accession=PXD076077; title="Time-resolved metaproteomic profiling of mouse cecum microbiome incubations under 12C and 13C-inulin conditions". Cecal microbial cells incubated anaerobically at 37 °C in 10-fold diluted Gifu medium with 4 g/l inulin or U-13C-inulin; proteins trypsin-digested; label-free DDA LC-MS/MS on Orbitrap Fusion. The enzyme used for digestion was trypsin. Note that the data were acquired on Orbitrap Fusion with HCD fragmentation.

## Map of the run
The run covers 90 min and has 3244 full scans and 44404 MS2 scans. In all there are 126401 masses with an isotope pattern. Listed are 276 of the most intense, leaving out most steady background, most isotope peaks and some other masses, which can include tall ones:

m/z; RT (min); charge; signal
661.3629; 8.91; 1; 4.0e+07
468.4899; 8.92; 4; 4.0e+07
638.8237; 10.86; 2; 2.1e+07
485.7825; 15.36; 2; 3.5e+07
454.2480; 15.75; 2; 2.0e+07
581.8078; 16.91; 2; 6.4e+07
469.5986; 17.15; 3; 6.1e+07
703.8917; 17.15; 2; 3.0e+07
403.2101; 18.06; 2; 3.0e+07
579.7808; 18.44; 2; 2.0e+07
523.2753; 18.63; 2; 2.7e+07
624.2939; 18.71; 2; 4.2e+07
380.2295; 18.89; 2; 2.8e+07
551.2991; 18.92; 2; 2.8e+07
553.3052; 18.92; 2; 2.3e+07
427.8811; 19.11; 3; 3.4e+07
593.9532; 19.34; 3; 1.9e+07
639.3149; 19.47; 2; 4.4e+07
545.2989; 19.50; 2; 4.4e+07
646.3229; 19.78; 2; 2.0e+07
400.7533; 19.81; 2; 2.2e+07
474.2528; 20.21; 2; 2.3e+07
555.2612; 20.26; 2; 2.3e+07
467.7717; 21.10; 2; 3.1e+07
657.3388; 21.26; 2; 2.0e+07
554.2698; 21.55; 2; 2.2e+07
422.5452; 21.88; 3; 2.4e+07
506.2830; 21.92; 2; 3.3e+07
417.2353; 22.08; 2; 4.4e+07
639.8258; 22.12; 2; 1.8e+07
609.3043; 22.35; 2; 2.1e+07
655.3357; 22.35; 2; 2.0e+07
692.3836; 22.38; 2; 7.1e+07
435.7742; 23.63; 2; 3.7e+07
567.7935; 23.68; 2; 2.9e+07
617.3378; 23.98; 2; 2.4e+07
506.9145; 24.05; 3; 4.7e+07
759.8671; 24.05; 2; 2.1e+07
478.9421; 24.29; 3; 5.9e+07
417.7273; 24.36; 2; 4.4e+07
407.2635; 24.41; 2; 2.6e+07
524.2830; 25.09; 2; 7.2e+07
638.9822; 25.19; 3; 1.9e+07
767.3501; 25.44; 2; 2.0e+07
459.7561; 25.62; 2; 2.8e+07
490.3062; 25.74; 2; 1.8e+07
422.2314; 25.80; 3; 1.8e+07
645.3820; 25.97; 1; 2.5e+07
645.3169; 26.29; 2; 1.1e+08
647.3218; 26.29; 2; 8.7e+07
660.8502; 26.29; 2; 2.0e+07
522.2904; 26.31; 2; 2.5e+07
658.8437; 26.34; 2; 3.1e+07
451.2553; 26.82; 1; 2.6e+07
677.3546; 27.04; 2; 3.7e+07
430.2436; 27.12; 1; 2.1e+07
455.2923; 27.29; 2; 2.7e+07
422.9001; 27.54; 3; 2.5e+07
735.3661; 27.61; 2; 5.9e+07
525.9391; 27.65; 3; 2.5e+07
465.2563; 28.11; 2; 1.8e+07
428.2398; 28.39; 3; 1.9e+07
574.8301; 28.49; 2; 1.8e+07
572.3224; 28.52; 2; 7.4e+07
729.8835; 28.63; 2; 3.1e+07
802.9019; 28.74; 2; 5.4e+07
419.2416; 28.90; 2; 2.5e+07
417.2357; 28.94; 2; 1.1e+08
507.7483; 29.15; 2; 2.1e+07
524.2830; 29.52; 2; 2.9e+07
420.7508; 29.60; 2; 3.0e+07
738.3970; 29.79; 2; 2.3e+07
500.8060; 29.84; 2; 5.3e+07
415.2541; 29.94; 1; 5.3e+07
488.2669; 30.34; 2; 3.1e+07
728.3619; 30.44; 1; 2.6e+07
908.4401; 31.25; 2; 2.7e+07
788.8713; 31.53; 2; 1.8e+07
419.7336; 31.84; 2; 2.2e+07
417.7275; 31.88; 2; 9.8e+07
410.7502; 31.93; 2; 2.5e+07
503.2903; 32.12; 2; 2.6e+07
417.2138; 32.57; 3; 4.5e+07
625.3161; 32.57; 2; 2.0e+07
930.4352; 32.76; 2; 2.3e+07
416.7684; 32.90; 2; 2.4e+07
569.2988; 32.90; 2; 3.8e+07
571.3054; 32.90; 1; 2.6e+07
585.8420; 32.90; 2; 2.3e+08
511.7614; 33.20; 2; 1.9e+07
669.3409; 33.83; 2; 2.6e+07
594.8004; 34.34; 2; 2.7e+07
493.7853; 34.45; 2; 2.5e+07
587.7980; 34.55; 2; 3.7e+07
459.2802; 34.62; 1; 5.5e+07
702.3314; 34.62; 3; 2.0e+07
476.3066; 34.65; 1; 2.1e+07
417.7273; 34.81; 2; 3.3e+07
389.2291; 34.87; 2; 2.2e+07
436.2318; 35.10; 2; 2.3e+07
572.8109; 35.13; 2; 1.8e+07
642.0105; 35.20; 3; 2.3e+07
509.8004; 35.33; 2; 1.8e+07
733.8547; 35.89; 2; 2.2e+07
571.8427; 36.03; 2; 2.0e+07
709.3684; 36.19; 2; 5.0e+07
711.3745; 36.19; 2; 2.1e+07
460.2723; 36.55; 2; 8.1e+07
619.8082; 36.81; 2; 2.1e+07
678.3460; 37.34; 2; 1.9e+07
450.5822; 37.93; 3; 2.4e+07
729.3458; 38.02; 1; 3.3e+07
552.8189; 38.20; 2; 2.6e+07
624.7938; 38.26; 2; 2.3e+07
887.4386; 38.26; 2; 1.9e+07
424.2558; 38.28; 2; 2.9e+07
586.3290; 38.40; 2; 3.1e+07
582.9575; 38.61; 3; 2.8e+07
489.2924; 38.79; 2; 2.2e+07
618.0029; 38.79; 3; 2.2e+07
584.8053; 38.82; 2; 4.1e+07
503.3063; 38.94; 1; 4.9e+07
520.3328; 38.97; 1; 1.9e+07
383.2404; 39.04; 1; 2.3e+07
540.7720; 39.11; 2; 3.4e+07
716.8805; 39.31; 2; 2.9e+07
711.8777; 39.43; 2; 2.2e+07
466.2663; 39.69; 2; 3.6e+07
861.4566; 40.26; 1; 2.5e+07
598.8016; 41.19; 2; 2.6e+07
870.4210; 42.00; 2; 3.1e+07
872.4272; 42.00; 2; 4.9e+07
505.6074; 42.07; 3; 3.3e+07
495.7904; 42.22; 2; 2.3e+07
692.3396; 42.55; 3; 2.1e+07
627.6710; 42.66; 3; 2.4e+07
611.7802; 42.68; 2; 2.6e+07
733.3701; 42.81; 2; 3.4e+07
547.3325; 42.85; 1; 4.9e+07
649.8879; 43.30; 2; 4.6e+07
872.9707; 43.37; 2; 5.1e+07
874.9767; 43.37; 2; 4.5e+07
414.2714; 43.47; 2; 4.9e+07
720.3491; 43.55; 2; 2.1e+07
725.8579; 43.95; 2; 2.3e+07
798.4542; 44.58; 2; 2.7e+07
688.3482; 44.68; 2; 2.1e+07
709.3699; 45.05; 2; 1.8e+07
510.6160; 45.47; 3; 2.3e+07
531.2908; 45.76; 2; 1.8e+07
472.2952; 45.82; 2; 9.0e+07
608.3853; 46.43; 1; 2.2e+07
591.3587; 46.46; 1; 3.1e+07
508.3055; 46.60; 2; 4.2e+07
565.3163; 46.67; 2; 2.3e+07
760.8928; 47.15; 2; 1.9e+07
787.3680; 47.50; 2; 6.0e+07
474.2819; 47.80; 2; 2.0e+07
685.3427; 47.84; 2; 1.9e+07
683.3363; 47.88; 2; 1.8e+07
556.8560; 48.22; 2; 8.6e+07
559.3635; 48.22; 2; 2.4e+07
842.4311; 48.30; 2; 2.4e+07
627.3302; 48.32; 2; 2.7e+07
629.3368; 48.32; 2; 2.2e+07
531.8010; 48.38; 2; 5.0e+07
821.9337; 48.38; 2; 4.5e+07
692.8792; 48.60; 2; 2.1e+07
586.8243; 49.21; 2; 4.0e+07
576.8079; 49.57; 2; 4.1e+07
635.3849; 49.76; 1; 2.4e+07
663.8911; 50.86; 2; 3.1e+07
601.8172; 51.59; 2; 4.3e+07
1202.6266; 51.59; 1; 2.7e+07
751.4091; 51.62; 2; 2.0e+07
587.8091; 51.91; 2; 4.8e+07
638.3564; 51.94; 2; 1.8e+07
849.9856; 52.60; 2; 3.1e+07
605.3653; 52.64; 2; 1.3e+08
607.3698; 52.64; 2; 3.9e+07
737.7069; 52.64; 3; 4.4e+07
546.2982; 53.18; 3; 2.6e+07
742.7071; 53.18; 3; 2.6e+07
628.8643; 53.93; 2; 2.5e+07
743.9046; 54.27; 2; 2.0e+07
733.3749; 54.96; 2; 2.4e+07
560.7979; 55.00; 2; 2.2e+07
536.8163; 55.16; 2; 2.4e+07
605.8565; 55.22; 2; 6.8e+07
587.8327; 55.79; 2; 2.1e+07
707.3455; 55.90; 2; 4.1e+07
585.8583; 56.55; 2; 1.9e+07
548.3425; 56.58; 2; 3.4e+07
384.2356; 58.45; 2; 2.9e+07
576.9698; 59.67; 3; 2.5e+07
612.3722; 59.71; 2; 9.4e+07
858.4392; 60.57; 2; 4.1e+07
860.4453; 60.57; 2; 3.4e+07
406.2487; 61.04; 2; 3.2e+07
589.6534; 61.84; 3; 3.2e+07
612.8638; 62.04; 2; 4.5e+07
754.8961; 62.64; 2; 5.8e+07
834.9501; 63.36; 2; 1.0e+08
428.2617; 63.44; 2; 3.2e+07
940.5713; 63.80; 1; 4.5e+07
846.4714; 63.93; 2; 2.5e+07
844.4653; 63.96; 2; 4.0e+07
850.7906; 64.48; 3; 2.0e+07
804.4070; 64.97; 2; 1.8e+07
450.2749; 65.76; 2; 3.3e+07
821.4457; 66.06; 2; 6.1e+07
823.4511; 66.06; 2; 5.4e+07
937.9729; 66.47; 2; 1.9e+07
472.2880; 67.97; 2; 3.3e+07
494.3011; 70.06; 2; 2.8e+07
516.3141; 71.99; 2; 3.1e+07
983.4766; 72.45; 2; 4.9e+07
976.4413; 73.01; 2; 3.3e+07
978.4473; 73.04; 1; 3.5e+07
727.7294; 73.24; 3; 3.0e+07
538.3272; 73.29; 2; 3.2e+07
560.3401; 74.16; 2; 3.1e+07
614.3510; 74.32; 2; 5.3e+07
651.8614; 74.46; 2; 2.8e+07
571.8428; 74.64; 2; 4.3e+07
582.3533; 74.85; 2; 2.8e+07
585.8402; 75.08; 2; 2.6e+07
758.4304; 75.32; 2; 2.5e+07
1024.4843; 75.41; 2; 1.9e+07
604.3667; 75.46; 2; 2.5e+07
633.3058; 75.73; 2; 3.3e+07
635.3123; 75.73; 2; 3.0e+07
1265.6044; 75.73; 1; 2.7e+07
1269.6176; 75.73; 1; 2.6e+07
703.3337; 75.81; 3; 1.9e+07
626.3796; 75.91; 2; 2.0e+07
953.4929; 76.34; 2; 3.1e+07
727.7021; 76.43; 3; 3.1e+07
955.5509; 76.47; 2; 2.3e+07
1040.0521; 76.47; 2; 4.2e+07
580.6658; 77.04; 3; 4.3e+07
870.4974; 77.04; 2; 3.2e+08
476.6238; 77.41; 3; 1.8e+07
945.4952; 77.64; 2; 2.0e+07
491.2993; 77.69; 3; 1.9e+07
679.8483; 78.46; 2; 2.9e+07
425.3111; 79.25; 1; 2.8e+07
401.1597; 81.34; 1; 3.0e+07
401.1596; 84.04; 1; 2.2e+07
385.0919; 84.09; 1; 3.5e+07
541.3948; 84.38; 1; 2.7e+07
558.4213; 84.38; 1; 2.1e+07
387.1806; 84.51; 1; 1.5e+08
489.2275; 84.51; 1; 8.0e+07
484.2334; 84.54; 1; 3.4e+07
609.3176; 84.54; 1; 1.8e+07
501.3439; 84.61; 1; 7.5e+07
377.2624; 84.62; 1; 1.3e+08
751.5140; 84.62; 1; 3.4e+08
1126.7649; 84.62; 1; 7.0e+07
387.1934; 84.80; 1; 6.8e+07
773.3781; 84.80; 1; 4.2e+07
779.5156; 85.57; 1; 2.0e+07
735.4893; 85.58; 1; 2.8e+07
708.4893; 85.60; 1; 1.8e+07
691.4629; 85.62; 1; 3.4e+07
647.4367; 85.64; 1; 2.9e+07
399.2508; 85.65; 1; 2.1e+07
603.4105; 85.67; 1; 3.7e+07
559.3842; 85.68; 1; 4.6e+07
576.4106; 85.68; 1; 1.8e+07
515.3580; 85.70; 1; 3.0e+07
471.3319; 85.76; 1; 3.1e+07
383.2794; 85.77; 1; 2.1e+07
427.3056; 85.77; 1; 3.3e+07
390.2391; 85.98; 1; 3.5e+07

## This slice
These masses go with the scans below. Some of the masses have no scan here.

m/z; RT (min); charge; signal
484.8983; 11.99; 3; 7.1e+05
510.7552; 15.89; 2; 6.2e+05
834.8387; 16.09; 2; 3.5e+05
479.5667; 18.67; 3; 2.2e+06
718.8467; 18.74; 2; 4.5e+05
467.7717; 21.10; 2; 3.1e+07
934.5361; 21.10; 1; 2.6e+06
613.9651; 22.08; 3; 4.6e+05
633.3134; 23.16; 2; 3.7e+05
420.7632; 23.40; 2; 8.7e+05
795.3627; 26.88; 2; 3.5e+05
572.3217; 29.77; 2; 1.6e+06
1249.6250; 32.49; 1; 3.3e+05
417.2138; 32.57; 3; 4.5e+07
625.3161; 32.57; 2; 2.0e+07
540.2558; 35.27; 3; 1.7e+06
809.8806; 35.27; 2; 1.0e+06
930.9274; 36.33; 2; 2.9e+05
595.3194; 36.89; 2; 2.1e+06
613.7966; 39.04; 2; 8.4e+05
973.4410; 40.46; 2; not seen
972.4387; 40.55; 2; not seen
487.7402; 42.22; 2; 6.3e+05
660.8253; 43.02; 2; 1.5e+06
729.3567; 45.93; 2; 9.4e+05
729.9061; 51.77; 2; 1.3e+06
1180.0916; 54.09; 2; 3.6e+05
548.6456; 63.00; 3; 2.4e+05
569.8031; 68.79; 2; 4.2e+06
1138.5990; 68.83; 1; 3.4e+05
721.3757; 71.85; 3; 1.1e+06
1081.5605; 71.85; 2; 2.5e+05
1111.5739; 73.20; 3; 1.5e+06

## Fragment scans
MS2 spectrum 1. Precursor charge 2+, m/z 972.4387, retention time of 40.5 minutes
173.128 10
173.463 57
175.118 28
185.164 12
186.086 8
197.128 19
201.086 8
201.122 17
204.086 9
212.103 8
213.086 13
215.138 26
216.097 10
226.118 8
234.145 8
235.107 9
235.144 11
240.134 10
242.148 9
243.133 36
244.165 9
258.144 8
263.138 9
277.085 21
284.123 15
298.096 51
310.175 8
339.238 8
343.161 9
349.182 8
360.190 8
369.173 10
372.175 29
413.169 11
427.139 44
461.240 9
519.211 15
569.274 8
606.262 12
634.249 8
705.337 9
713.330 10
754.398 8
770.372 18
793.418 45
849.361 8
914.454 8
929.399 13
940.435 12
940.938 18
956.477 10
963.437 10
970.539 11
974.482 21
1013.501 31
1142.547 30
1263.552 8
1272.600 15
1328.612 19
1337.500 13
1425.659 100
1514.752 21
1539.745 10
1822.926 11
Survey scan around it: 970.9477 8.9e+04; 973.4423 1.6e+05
Putative IDs: {"LEEM[Oxidation]PGEEGYPAYLSSR": "90%"}
Peak assignments:
175.118  y1
215.138  a2
243.133  b2
284.123  internal PGE
349.182  y3
372.175  b3
519.211  b4
713.330  y13²⁺
793.418  y7
940.435  p-CH4SO²⁺
940.938  p-CH4SO²⁺ isotope
956.477  y8
963.437  p-H2O²⁺
1013.501  y9
1142.547  y10
1328.612  y12
1425.659  y13

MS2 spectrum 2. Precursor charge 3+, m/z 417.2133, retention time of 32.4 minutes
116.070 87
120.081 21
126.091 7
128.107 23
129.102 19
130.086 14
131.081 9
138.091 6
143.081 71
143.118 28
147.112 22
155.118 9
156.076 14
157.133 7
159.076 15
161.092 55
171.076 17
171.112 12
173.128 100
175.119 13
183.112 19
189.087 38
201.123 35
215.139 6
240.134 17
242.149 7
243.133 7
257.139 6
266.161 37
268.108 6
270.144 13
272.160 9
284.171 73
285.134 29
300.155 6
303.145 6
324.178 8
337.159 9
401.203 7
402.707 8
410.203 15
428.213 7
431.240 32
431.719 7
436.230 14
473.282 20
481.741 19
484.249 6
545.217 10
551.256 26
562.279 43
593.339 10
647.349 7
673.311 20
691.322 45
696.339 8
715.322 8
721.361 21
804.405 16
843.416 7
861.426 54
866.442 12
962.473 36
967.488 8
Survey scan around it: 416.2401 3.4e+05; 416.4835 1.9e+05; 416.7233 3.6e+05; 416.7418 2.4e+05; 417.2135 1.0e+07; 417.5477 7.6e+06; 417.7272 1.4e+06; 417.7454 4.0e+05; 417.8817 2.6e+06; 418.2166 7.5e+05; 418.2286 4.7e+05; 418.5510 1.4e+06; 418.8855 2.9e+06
Putative IDs: {"STVTGLEMFHK": "99%"}
Peak assignments:
120.081  immonium F
129.102  y1-H2O
130.086  y1-NH3
131.081  internal TG-CO
143.118  internal GL-CO
147.112  y1
159.076  internal TG
161.092  a2
171.076  b2-H2O
171.112  internal GL
173.128  internal TV-CO
183.112  internal TV-H2O
189.087  b2
201.123  internal TV
215.139  internal LE-CO
243.133  internal LE
257.139  internal FH-CO
266.161  y2-H2O
270.144  b3-H2O
272.160  internal TGL
284.171  y2
285.134  internal FH
300.155  internal GLE
337.159  y5-H2O²⁺
401.203  internal TGLE
402.707  y6²⁺
428.213  b5-H2O
431.240  y3
481.741  y8²⁺
545.217  internal EMFH
562.279  y4
673.311  y5-H2O
691.322  y5
804.405  y6
843.416  y7-H2O
861.426  y7
962.473  y8

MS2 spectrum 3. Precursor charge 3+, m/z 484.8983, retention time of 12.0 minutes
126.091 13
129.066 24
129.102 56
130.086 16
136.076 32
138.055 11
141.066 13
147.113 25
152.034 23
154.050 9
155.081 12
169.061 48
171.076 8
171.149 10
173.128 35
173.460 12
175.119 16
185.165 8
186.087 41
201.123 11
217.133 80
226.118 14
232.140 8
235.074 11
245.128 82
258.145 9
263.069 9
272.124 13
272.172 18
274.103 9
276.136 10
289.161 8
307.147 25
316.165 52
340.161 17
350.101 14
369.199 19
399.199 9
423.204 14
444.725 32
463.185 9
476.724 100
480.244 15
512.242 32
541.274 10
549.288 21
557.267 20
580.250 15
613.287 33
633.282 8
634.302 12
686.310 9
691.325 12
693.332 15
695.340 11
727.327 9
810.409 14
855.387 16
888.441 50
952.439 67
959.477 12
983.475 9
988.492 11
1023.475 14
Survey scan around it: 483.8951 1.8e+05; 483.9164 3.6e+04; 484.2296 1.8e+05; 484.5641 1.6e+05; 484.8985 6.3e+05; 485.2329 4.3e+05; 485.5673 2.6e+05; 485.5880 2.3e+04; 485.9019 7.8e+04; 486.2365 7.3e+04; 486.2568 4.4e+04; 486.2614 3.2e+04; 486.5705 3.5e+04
Putative IDs: {"GQPFAPGANPM[Oxidation]HGR": "99%"}
Peak assignments:
169.061  b2-NH3
175.119  y1
186.087  b2
226.118  internal APG
232.140  y2
307.147  y5²⁺
316.165  internal PFA
340.161  internal PGAN
369.199  y3
423.204  y12³⁺
444.725  y9-CH4SO²⁺
476.724  y9²⁺
480.244  y10-CH4SO²⁺
512.242  y10²⁺
541.274  internal PFAPGA
549.288  y5-CH4SO
613.287  y5
634.302  y12²⁺
727.327  y6
855.387  y8
888.441  y9-CH4SO
952.439  y9
959.477  y10-CH4SO
1023.475  y10

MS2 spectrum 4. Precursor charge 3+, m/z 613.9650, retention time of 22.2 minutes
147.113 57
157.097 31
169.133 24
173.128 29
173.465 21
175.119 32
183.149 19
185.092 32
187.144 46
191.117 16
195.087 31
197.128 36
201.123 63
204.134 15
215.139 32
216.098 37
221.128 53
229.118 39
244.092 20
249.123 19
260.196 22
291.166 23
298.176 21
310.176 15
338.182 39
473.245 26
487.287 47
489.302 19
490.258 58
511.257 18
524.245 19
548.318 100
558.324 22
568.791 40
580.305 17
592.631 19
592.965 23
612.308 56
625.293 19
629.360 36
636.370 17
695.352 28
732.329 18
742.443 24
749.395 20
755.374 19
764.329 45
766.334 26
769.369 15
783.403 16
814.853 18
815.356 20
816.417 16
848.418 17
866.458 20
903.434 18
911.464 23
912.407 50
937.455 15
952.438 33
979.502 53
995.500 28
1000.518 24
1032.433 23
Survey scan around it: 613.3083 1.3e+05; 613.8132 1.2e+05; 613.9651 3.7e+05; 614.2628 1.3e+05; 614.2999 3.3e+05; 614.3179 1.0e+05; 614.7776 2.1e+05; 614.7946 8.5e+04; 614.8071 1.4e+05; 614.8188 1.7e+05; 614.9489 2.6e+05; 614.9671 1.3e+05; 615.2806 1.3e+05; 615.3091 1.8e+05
Putative IDs: {"SGATRPGFEGGQM[Oxidation]PLYR": "99%"}
Peak assignments:
175.119  y1
216.098  b3
338.182  y2
473.245  b5
548.318  y4
592.631  p-CH4SO³⁺
592.965  p-CH4SO³⁺ isotope
695.352  y5
816.417  y15-CH4SO²⁺
848.418  y15²⁺
903.434  b9
937.455  y8
Further peaks fit a co-eluting peptide: EDKELHDEVIAAPVSGK [z=3] - y1 147.113, y2 204.134, y3 291.166, y5 487.287, y6 558.324, y7 629.360, y8 742.443

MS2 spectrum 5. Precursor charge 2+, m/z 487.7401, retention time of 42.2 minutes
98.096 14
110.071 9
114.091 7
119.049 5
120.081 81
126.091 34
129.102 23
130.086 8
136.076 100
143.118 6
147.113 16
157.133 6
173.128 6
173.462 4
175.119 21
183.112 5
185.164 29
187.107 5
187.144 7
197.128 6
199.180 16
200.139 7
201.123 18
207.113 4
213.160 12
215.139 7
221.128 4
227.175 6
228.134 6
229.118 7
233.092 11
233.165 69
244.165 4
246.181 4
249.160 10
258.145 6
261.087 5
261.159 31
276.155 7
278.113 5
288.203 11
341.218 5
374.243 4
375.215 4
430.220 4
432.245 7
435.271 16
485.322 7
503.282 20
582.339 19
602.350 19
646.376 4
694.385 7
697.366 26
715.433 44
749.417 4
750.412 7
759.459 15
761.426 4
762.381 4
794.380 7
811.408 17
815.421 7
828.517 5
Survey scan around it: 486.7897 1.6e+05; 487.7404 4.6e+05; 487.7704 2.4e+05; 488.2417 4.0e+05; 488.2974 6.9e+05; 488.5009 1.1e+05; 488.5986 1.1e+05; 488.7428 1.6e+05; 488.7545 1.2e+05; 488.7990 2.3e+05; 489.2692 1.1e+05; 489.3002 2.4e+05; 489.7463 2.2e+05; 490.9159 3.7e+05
Putative IDs: {"YNDFFIR": "98%"}
Peak assignments:
120.081  immonium F
136.076  immonium Y
175.119  y1
261.087  b2-NH3
278.113  b2
288.203  y2
435.271  y3
582.339  y4
697.366  y5
794.380  y6-NH3
811.408  y6

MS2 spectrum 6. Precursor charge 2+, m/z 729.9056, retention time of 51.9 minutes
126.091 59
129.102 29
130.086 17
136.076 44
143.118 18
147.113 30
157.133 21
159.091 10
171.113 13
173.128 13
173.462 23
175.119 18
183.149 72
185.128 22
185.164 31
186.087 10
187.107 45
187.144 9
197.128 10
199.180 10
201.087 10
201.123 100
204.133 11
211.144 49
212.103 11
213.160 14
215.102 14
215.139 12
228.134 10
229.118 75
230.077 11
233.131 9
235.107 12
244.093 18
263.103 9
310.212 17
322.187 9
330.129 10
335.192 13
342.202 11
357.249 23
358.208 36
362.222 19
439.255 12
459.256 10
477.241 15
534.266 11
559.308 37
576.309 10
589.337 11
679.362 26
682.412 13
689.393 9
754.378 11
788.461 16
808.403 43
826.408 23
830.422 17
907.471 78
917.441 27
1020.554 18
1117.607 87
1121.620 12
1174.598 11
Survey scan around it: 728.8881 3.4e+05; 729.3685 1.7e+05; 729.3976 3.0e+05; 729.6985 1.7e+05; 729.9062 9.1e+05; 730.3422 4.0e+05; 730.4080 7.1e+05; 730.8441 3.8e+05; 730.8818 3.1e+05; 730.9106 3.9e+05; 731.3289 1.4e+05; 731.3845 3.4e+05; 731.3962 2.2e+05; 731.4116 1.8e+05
Putative IDs: {"DILPIVEGSTVSTK": "70%", "DILPIVEGTSVSTK": "25%"}
Peak assignments, taking the likeliest candidate:
129.102  y1-H2O
130.086  y1-NH3
147.113  y1
201.123  a2
229.118  b2
310.212  internal PIV
335.192  y3
342.202  b3
439.255  b4
559.308  y11²⁺
679.362  y7
808.403  y8
907.471  y9
1020.554  y10
1117.607  y11

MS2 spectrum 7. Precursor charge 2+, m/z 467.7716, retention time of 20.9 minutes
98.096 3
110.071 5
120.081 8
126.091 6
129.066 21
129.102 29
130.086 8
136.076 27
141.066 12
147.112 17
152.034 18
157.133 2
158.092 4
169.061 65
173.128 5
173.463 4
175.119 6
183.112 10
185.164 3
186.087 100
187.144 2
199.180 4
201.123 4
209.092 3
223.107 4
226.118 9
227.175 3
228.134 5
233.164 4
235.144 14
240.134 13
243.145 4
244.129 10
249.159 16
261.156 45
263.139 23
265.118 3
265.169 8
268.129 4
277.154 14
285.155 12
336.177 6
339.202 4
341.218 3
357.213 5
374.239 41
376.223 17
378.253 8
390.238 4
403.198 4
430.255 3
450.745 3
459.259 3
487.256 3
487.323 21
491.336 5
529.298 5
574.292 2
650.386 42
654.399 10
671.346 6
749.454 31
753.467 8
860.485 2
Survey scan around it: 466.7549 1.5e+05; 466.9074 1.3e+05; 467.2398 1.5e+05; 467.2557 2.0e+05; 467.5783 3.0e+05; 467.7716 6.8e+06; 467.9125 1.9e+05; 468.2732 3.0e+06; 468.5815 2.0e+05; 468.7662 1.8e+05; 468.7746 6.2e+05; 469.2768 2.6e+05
Putative IDs: {"GQVYILNK": "99%"}
Peak assignments:
129.102  y1-H2O
130.086  y1-NH3
136.076  immonium Y
147.112  y1
158.092  a2
169.061  b2-NH3
186.087  b2
199.180  internal IL-CO
227.175  internal IL
228.134  internal QV
235.144  internal VY-CO
243.145  y2-H2O
244.129  y2-NH3
249.159  internal YI-CO
261.156  y2
263.139  internal VY
268.129  b3-NH3
277.154  internal YI
285.155  b3
341.218  internal ILN
357.213  y3-NH3
374.239  y3
376.223  internal VYI
390.238  internal YIL
459.259  p-NH3²⁺
487.323  y4
650.386  y5
749.454  y6
860.485  y7-NH3

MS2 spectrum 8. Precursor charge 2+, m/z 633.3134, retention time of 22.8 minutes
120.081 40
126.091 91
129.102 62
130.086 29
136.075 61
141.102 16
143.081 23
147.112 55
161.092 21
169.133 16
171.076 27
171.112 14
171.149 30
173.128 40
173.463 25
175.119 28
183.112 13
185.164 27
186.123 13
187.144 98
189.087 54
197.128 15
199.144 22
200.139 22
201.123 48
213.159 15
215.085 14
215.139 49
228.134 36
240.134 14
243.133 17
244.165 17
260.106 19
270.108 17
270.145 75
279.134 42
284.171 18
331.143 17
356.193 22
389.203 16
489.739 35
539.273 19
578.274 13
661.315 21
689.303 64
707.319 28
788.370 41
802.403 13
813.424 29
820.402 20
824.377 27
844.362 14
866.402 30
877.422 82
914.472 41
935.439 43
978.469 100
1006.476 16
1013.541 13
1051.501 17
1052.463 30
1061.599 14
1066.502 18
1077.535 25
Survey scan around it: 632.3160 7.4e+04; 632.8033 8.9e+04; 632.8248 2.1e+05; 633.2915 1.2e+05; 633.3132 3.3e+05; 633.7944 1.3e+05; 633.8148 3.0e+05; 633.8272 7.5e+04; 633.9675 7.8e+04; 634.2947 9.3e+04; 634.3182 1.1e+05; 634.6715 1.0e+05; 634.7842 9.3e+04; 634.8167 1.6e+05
Relative to scan 2, the neutral mass is about 15.99 Da heavier. Recurring here: scan 2's b2, y1 and y2. Moved by the same mass: that scan's y4 to 578.274, y5 to 707.319, y6 to 820.402, y7 to 877.422, y8 to 978.469.
Putative IDs: {"STVTGLEM[Oxidation]FHK": "99%"}
Peak assignments:
120.081  immonium F
129.102  y1-H2O
130.086  y1-NH3
147.112  y1
161.092  a2
171.076  b2-H2O
189.087  b2
270.145  b3-H2O
284.171  y2
389.203  b4
489.739  y8²⁺
539.273  y9²⁺
578.274  y4
689.303  y5-H2O
707.319  y5
813.424  y7-CH4SO
820.402  y6
877.422  y7
914.472  y8-CH4SO
978.469  y8
1013.541  y9-CH4SO
1077.535  y9

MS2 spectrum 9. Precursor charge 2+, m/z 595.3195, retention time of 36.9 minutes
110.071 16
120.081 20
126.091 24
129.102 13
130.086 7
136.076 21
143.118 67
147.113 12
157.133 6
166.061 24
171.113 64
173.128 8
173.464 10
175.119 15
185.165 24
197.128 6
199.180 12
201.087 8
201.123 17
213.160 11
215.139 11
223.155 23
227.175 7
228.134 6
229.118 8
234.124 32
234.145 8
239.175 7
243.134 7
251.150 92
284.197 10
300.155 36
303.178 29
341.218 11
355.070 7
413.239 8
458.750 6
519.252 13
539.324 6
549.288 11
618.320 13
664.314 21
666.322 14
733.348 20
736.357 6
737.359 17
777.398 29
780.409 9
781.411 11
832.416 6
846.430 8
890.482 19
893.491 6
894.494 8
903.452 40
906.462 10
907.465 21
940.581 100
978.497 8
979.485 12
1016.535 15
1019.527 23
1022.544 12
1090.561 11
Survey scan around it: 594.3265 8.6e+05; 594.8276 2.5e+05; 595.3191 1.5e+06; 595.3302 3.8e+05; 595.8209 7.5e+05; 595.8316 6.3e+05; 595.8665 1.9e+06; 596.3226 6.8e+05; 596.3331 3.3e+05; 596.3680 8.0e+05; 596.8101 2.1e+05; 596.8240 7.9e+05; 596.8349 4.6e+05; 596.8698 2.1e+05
Putative IDs: {"VAELLDSDLSK": "99%"}
Peak assignments:
129.102  y1-H2O
130.086  y1-NH3
143.118  a2
147.113  y1
171.113  b2
234.145  y2
300.155  b3
413.239  b4
549.288  y5
664.314  y6
777.398  y7
890.482  y8
1019.527  y9
1090.561  y10
Further peaks fit a co-eluting peptide: AVIGLDVTDQR [z=2] - y1 175.119, b3 284.197, y2 303.178, b4 341.218, y4 519.252, y5 618.320, y6 733.348, y7 846.430, y8 903.452, y9 1016.535

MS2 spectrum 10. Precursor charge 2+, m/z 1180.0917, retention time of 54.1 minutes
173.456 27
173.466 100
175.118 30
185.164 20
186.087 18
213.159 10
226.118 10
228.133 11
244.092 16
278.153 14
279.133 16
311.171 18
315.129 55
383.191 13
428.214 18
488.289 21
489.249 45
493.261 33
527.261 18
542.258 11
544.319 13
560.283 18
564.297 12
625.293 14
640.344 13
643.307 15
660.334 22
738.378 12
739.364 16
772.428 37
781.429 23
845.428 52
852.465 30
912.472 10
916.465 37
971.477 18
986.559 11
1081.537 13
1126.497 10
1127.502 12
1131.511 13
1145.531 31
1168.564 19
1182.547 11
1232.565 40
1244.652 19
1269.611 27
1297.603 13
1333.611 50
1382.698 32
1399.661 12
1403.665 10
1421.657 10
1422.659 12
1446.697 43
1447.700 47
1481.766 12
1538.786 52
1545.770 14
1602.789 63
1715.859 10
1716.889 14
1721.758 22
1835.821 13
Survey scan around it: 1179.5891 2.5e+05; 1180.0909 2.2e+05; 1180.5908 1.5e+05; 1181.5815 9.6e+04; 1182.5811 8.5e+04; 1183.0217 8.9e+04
Putative IDs: {"ANEINTIGVLTSGGDAPGM[Oxidation]NAAIR with an M+1 precursor": "90%"}
Peak assignments:
175.118  y1
186.087  b2
226.118  internal APG
244.092  internal GDA
315.129  b3
428.214  b4
542.258  b5
544.319  y5
625.293  b6-H2O
643.307  b6
738.378  b7-H2O
739.364  b7-NH3
781.429  y8-CH4SO
845.428  y8
852.465  y9-CH4SO
912.472  b9
916.465  y9
1081.537  y12-CH4SO
1145.531  y12
1168.564  y13-CH4SO
1232.565  y13
1269.611  y14-CH4SO
1333.611  y14
1382.698  y15-CH4SO
1446.697  y15
1447.700  y15 isotope
1481.766  y16-CH4SO
1538.786  y17-CH4SO
1545.770  y16
1602.789  y17
1715.859  y18

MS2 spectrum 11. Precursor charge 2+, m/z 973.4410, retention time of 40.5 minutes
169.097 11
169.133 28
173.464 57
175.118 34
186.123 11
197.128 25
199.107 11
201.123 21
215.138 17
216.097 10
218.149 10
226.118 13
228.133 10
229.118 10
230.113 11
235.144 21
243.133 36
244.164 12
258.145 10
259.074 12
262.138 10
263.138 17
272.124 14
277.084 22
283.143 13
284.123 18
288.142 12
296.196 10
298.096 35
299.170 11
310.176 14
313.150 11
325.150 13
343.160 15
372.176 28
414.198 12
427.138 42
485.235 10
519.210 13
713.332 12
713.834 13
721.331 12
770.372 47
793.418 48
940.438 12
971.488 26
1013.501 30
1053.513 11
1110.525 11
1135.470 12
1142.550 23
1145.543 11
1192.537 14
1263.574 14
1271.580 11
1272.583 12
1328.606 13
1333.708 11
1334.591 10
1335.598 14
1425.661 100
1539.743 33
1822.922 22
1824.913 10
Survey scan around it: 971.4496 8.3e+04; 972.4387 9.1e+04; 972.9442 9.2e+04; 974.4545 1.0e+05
Putative IDs: {"LEEM[Oxidation]PGEEGYPAYLSSR with an M+2 precursor": "85%", "something else": "15%"}
Peak assignments:
175.118  y1
215.138  a2
243.133  b2
284.123  internal PGE
372.176  b3
519.210  b4
713.332  y13²⁺
713.834  y13²⁺ isotope
793.418  y7
940.438  p-CH4SO²⁺
1013.501  y9
1142.550  y10
1271.580  y11
1272.583  y11 isotope
1328.606  y12
1425.661  y13

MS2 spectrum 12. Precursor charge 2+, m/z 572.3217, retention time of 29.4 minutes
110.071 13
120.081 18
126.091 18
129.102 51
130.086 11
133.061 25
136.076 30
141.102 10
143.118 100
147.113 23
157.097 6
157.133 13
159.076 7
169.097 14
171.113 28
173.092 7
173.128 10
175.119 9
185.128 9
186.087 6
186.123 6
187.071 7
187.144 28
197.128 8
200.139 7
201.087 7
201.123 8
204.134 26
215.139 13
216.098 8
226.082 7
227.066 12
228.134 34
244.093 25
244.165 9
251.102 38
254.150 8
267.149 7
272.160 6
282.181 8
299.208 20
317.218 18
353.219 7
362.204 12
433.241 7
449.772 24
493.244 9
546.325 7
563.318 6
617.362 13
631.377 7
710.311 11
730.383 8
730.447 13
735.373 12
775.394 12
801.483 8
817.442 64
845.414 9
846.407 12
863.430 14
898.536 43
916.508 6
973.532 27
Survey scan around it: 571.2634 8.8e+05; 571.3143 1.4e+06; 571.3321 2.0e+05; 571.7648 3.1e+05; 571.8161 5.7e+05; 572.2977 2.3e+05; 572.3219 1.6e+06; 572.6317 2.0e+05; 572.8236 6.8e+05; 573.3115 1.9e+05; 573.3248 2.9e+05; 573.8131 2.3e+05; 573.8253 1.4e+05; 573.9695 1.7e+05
Putative IDs: {"GLGVGEQSVIGK": "99%"}
Peak assignments:
129.102  y1-H2O
130.086  y1-NH3
143.118  a2
147.113  y1
171.113  b2
186.123  y2-H2O
200.139  a3
204.134  y2
228.134  b3
299.208  y3-H2O
317.218  y3
563.318  p-H2O²⁺
631.377  y6
817.442  y8
916.508  y9
973.532  y10
Further peaks fit a co-eluting peptide: DYQELMNTK [z=2] - y3 362.204, y4 493.244, y6 735.373, y7 863.430

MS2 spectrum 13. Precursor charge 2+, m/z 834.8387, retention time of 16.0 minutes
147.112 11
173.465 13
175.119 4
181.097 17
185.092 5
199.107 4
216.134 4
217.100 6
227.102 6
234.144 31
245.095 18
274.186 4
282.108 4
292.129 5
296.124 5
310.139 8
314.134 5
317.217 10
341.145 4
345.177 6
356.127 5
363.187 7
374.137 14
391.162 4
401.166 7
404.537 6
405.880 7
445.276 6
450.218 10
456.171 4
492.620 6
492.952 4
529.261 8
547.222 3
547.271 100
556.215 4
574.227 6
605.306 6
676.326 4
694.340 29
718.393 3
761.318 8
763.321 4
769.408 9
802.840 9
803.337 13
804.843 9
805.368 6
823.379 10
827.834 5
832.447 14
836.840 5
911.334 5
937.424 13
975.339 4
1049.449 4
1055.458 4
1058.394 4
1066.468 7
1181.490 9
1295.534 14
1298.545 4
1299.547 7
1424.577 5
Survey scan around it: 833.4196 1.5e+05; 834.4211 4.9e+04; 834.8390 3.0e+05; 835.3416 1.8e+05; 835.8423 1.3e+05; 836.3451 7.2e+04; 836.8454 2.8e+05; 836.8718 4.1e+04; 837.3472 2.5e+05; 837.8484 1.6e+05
Putative IDs: {"M[Oxidation]PENDENEFPSESK": "99%"}
Peak assignments:
147.112  y1
181.097  b2-CH4SO
185.092  internal PS
199.107  internal PE-CO
216.134  y2-H2O
217.100  a2
227.102  internal PE
234.144  y2
245.095  b2
296.124  internal PSE-H2O
310.139  b3-CH4SO
314.134  internal PSE
341.145  internal PEN
345.177  y3-H2O
356.127  b3-H2O
363.187  y3
374.137  b3
391.162  internal NEF
401.166  internal PSES
450.218  y4
456.171  internal PEND
529.261  y5-H2O
547.271  y5
676.326  y6-H2O
694.340  y6
761.318  y13²⁺
802.840  p-CH4SO²⁺
803.337  p-CH4SO²⁺ isotope
805.368  y7-H2O
823.379  y7
911.334  b8-CH4SO
937.424  y8
975.339  b8
1049.449  y9-NH3
1066.468  y9
1181.490  y10
1295.534  y11
1424.577  y12

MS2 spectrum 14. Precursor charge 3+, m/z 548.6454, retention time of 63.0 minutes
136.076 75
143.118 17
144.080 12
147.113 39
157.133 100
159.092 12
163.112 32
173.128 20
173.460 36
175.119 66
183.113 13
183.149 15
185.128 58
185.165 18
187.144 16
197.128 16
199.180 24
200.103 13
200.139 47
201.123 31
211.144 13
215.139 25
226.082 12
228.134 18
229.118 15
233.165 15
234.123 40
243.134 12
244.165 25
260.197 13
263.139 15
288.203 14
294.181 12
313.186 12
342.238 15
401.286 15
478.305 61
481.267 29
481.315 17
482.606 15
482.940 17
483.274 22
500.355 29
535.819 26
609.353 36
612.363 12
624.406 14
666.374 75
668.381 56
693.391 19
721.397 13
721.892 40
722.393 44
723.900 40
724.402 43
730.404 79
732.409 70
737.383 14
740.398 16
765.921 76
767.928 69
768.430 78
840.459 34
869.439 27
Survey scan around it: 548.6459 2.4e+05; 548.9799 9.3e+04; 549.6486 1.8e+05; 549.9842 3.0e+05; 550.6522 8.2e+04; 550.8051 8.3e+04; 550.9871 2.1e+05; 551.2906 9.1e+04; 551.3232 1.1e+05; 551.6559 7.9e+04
Putative IDs: {"LAQNFDALRDVILR": "99%"}
Peak assignments:
157.133  a2
175.119  y1
185.128  b2
288.203  y2
313.186  b3
401.286  y3
478.305  y8²⁺
500.355  y4
535.819  y9²⁺
609.353  y10²⁺
666.374  y11²⁺
721.397  y12-H2O²⁺
721.892  y12-NH3²⁺
722.393  y12-NH3²⁺ isotope
730.404  y12²⁺
765.921  y13²⁺

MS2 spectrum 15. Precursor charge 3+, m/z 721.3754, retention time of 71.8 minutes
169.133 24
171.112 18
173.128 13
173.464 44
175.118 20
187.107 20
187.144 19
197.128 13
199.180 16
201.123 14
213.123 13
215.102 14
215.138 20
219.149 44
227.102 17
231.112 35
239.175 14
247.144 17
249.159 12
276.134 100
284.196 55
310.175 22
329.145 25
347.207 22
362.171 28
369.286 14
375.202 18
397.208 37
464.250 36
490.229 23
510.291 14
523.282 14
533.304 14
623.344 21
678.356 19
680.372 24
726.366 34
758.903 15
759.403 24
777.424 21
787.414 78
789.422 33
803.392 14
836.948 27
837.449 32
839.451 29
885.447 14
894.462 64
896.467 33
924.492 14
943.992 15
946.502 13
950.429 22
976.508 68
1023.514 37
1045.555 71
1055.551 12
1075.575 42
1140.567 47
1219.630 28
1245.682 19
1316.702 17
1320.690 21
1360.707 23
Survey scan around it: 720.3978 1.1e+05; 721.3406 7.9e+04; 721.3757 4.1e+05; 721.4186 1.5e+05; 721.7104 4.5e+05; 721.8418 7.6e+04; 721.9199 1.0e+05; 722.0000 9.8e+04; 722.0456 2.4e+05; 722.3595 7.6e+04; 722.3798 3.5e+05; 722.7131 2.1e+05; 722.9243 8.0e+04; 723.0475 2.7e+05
Putative IDs: {"GAFVDVGGVDGLVHISEISYK": "99%"}
Peak assignments:
276.134  b3
310.175  y2
329.145  internal DVGG
347.207  a4
362.171  internal FVD
375.202  b4
397.208  y3
490.229  b5
510.291  y4
623.344  y11²⁺
726.366  y6
758.903  y14²⁺
759.403  y14²⁺ isotope
787.414  y15²⁺
836.948  y16²⁺
837.449  y16²⁺ isotope
839.451  y7
894.462  y17²⁺
943.992  y18²⁺
976.508  y8
1075.575  y9
1245.682  y11
1360.707  y12

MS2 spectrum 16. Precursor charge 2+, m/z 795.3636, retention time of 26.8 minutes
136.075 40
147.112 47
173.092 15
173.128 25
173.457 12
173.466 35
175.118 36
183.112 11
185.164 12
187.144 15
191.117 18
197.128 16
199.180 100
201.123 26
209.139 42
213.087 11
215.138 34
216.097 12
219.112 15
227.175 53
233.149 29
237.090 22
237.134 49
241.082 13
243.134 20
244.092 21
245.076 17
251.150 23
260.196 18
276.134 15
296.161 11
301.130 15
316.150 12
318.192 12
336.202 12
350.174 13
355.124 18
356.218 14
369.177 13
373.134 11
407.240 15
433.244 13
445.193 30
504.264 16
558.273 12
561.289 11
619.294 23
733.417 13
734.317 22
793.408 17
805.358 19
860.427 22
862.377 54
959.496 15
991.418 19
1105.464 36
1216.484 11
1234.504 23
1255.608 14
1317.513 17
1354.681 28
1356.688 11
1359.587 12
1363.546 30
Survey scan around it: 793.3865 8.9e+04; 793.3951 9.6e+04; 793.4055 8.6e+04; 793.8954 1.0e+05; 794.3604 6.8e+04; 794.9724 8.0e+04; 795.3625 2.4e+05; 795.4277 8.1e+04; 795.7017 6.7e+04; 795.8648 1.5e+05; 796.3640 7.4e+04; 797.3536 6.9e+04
Putative IDs: {"LLEENDGADDEELK": "90%"}
Peak assignments:
147.112  y1
199.180  a2
227.175  b2
244.092  internal DGA
260.196  y2
355.124  internal EEN-H2O
356.218  b3
373.134  internal EEN
991.418  y9
1105.464  y10
1216.484  y11-H2O
1234.504  y11
1363.546  y12

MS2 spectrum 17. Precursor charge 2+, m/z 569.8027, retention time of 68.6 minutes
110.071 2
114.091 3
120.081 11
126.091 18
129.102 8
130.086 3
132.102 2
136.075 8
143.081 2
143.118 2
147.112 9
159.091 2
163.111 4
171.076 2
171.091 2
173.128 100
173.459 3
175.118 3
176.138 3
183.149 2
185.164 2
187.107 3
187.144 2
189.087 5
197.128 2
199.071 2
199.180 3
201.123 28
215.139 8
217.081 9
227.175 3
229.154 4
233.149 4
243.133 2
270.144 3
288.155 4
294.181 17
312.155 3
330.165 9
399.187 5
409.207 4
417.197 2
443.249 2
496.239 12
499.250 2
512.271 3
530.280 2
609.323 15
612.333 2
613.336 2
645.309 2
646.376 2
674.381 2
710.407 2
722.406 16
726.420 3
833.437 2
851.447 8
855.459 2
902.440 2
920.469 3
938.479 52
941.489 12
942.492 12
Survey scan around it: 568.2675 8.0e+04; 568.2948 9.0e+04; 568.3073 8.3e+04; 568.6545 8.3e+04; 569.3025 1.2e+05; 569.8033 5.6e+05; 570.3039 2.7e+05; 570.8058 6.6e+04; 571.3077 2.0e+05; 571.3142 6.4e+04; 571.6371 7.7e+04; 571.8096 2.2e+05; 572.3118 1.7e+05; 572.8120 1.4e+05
Putative IDs: {"SLSELLSDFK": "99%"}
Peak assignments:
120.081  immonium F
129.102  y1-H2O
130.086  y1-NH3
147.112  y1
173.128  a2
189.087  internal SE-CO
199.071  internal SE-H2O
199.180  internal LL-CO
201.123  b2
215.139  internal EL-CO
217.081  internal SE
227.175  internal LL
243.133  internal EL
270.144  b3-H2O
288.155  b3
294.181  y2
312.155  internal LSE-H2O
330.165  internal LSE
399.187  b4-H2O
409.207  y3
417.197  b4
443.249  internal LSEL
496.239  y4
512.271  b5-H2O
530.280  b5
609.323  y5
722.406  y6
833.437  y7-H2O
851.447  y7
920.469  y8-H2O
938.479  y8

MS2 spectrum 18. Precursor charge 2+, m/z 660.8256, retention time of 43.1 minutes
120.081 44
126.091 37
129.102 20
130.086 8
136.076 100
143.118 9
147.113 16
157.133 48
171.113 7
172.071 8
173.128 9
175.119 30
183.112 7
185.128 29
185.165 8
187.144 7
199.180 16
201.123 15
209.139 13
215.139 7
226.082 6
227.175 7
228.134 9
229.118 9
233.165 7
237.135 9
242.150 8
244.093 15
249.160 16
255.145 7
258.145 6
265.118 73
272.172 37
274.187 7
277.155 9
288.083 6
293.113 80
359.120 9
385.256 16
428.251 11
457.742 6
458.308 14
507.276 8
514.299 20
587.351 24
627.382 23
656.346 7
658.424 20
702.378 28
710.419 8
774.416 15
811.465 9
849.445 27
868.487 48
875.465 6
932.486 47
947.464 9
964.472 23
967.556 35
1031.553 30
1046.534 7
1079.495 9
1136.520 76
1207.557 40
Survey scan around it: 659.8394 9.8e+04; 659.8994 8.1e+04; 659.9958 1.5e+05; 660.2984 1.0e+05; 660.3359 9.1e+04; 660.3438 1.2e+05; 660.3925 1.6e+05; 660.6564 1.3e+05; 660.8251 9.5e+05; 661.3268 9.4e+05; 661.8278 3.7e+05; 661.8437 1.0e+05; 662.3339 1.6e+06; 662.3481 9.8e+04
Putative IDs: {"IAGDDFDEAIVR": "50%", "IAGDDFDEALVR": "50%"}
Peak assignments, taking the likeliest candidate:
120.081  immonium F
157.133  a2
175.119  y1
185.128  b2
242.150  b3
244.093  internal AGD
274.187  y2
288.083  internal GDD
359.120  internal AGDD
458.308  y4
587.351  y5
702.378  y6
849.445  y7
964.472  y8
1079.495  y9
1136.520  y10
1207.557  y11

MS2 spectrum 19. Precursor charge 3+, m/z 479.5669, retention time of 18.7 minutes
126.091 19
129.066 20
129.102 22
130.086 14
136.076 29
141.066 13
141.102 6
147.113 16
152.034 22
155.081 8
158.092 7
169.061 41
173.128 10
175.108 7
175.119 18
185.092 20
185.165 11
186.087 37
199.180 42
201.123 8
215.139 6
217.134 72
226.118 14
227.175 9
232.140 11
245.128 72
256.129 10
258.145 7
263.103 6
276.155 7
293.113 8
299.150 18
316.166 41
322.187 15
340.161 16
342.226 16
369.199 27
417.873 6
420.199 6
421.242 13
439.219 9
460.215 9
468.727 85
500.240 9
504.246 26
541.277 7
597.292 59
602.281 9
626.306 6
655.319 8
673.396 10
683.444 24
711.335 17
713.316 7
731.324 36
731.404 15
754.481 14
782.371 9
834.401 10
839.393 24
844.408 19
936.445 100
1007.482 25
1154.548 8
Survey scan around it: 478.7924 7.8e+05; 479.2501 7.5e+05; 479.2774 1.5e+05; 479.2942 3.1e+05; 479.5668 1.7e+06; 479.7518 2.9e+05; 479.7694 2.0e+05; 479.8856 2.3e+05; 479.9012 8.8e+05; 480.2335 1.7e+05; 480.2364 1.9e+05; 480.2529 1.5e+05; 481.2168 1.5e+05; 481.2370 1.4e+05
Relative to scan 3, this peptide measures about 15.99 Da lighter. Shared peaks include that scan's b2, y1, y2 and y3. Shifted by that mass, divided by the ion's charge: scan 3's y5 to 597.292, y5²⁺ to 299.150, y6 to 711.335, y8 to 839.393, y9 to 936.445.
Putative IDs: {"GQPFAPGANPMHGR": "99%"}
Peak assignments:
129.066  internal GA
155.081  internal PG
158.092  a2
169.061  b2-NH3
175.119  y1
186.087  b2
217.134  internal PF-CO
226.118  internal QP
232.140  y2
245.128  internal PF
299.150  y5²⁺
316.166  internal PFA
340.161  internal PGAN
369.199  y3
417.873  y12³⁺
420.199  y8²⁺
460.215  y9-NH3²⁺
468.727  y9²⁺
500.240  y4
504.246  y10²⁺
541.277  internal PFAPGA
597.292  y5
626.306  y12²⁺
655.319  b7
711.335  y6
782.371  y7
839.393  y8
936.445  y9
1007.482  y10
1154.548  y11

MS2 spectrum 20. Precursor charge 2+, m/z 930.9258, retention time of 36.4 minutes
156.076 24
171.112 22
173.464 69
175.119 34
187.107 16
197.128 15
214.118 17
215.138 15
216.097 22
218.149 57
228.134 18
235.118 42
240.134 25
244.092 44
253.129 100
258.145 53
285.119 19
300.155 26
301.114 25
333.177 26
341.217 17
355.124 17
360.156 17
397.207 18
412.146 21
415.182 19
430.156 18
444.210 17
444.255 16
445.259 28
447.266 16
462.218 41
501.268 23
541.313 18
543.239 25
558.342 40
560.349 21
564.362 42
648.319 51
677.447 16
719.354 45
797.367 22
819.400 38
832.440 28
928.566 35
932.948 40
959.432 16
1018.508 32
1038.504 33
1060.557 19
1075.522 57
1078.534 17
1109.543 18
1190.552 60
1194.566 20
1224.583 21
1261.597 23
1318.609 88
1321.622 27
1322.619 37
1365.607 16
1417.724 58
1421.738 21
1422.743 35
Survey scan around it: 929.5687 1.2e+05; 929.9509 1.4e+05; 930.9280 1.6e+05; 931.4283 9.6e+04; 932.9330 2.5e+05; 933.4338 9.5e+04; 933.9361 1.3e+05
Putative IDs: {"IGEN[Deamidated]QGADGGELASVEDAK": "95%"}
Peak assignments:
171.112  b2
218.149  y2
240.134  internal ASV-H2O
244.092  internal GAD
258.145  internal ASV
300.155  b3
301.114  internal N[Deamidated]QG
333.177  y3
415.182  b4
430.156  internal GEN[Deamidated]Q
444.210  y4-H2O
462.218  y4
543.239  b5
648.319  y6
719.354  y7
832.440  y8
1018.508  y10
1075.522  y11
1190.552  y12
1261.597  y13
1318.609  y14

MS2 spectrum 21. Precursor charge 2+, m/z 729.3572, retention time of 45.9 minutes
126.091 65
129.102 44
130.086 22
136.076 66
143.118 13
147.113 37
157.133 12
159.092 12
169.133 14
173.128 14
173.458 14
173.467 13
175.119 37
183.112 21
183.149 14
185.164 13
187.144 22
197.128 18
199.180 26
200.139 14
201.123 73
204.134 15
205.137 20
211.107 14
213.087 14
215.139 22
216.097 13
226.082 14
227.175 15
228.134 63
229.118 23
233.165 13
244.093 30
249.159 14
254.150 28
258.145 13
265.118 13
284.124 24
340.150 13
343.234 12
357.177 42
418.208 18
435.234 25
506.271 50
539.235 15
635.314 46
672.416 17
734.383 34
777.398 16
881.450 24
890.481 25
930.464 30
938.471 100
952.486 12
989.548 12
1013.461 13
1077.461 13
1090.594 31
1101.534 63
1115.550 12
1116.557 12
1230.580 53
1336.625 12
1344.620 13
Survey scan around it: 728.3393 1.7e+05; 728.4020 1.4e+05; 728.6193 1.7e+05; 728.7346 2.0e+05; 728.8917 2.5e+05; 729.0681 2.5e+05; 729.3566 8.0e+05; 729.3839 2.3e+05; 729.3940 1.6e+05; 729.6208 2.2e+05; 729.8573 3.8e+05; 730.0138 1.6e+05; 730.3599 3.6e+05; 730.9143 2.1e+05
Putative IDs: {"INEYGFVEAPYR": "99%"}
Peak assignments:
136.076  immonium Y
175.119  y1
200.139  a2
201.123  internal VE-CO
211.107  b2-NH3
216.097  internal NE-CO
226.082  internal NE-H2O
228.134  b2
229.118  internal VE
244.093  internal NE
340.150  b3-NH3
357.177  b3
418.208  y3-NH3
435.234  y3
506.271  y4
635.314  y5
734.383  y6
881.450  y7
938.471  y8
1101.534  y9
1230.580  y10
1344.620  y11

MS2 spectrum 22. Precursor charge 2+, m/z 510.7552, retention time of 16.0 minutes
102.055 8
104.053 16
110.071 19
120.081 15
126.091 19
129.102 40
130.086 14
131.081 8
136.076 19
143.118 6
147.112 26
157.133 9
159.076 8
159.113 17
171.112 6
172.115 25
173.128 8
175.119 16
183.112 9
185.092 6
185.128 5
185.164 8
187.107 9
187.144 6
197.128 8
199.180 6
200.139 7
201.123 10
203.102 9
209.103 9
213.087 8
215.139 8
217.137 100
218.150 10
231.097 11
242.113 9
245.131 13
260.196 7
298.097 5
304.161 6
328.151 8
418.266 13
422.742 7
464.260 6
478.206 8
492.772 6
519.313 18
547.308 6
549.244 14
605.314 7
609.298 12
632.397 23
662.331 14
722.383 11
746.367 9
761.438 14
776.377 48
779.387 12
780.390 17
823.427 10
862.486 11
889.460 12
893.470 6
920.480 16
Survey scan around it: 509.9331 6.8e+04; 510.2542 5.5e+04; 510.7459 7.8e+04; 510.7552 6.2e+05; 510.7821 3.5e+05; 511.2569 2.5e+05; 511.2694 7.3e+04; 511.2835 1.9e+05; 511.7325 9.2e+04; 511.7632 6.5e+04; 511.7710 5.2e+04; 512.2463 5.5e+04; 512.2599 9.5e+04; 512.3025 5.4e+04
Putative IDs: {"MINDESIAK": "99%"}
Peak assignments:
102.055  immonium E
104.053  immonium M
129.102  y1-H2O
130.086  y1-NH3
147.112  y1
200.139  y2-H2O
201.123  y2-NH3
217.137  a2
218.150  y2
245.131  b2
418.266  y4
547.308  y5
662.331  y6
776.377  y7
889.460  y8

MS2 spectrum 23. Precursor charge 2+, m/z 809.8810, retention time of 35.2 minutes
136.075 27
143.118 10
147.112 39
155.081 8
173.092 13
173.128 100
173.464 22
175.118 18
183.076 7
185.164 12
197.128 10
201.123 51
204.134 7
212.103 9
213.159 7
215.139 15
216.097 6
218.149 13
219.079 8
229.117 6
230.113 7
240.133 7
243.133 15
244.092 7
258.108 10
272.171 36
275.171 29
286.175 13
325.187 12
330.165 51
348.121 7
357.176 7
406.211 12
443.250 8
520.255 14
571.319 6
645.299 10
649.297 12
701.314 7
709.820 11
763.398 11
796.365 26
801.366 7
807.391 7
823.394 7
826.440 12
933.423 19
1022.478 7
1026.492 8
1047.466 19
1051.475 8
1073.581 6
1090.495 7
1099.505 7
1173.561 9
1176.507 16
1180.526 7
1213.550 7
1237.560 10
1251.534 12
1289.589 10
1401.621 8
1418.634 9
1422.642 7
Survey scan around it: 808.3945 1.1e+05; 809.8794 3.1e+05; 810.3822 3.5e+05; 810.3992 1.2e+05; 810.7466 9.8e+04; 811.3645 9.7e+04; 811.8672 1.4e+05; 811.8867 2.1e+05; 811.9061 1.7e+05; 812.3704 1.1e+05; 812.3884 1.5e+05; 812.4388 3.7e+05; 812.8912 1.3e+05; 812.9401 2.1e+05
Putative IDs: {"SIELENHFENMGAK": "99%"}
Peak assignments:
147.112  y1
173.128  a2
201.123  b2
215.139  internal IE-CO
216.097  internal EN-CO
218.149  y2
243.133  internal IE
244.092  internal EN
275.171  y3
330.165  b3
357.176  internal LEN
406.211  y4
443.250  b4
520.255  y5
645.299  y11²⁺
649.297  y6
701.314  b12²⁺
709.820  y12²⁺
796.365  y7
801.366  p-NH3²⁺
823.394  b7
933.423  y8
1047.466  y9
1099.505  b9
1176.507  y10
1213.550  b10
1289.589  y11
1418.634  y12

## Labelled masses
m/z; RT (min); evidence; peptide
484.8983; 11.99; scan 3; GQPFAPGANPM[Oxidation]HGR
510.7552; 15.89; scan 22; MINDESIAK
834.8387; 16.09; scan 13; M[Oxidation]PENDENEFPSESK
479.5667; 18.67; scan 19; GQPFAPGANPMHGR
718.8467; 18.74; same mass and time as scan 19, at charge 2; GQPFAPGANPMHGR
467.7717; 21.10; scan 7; GQVYILNK
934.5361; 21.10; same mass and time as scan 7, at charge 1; GQVYILNK
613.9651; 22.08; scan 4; SGATRPGFEGGQM[Oxidation]PLYR
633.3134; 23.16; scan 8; STVTGLEM[Oxidation]FHK
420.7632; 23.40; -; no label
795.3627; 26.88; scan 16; LLEENDGADDEELK
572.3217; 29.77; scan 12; GLGVGEQSVIGK
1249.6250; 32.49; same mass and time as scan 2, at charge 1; STVTGLEMFHK
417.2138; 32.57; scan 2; STVTGLEMFHK
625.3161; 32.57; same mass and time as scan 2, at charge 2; STVTGLEMFHK
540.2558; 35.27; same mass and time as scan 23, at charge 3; SIELENHFENMGAK
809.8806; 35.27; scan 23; SIELENHFENMGAK
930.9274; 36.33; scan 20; IGEN[Deamidated]QGADGGELASVEDAK
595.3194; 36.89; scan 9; VAELLDSDLSK
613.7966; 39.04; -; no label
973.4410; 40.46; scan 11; LEEM[Oxidation]PGEEGYPAYLSSR with an M+2 precursor
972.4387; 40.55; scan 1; LEEM[Oxidation]PGEEGYPAYLSSR
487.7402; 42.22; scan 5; YNDFFIR
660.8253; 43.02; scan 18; IAGDDFDEAIVR (I or L uncertain)
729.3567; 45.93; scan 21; INEYGFVEAPYR
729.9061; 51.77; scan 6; DILPIVEGSTVSTK (uncertain)
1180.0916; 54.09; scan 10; ANEINTIGVLTSGGDAPGM[Oxidation]NAAIR with an M+1 precursor
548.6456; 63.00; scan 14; LAQNFDALRDVILR
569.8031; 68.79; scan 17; SLSELLSDFK
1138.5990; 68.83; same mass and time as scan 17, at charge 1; SLSELLSDFK
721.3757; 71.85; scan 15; GAFVDVGGVDGLVHISEISYK
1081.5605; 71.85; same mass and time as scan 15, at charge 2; GAFVDVGGVDGLVHISEISYK
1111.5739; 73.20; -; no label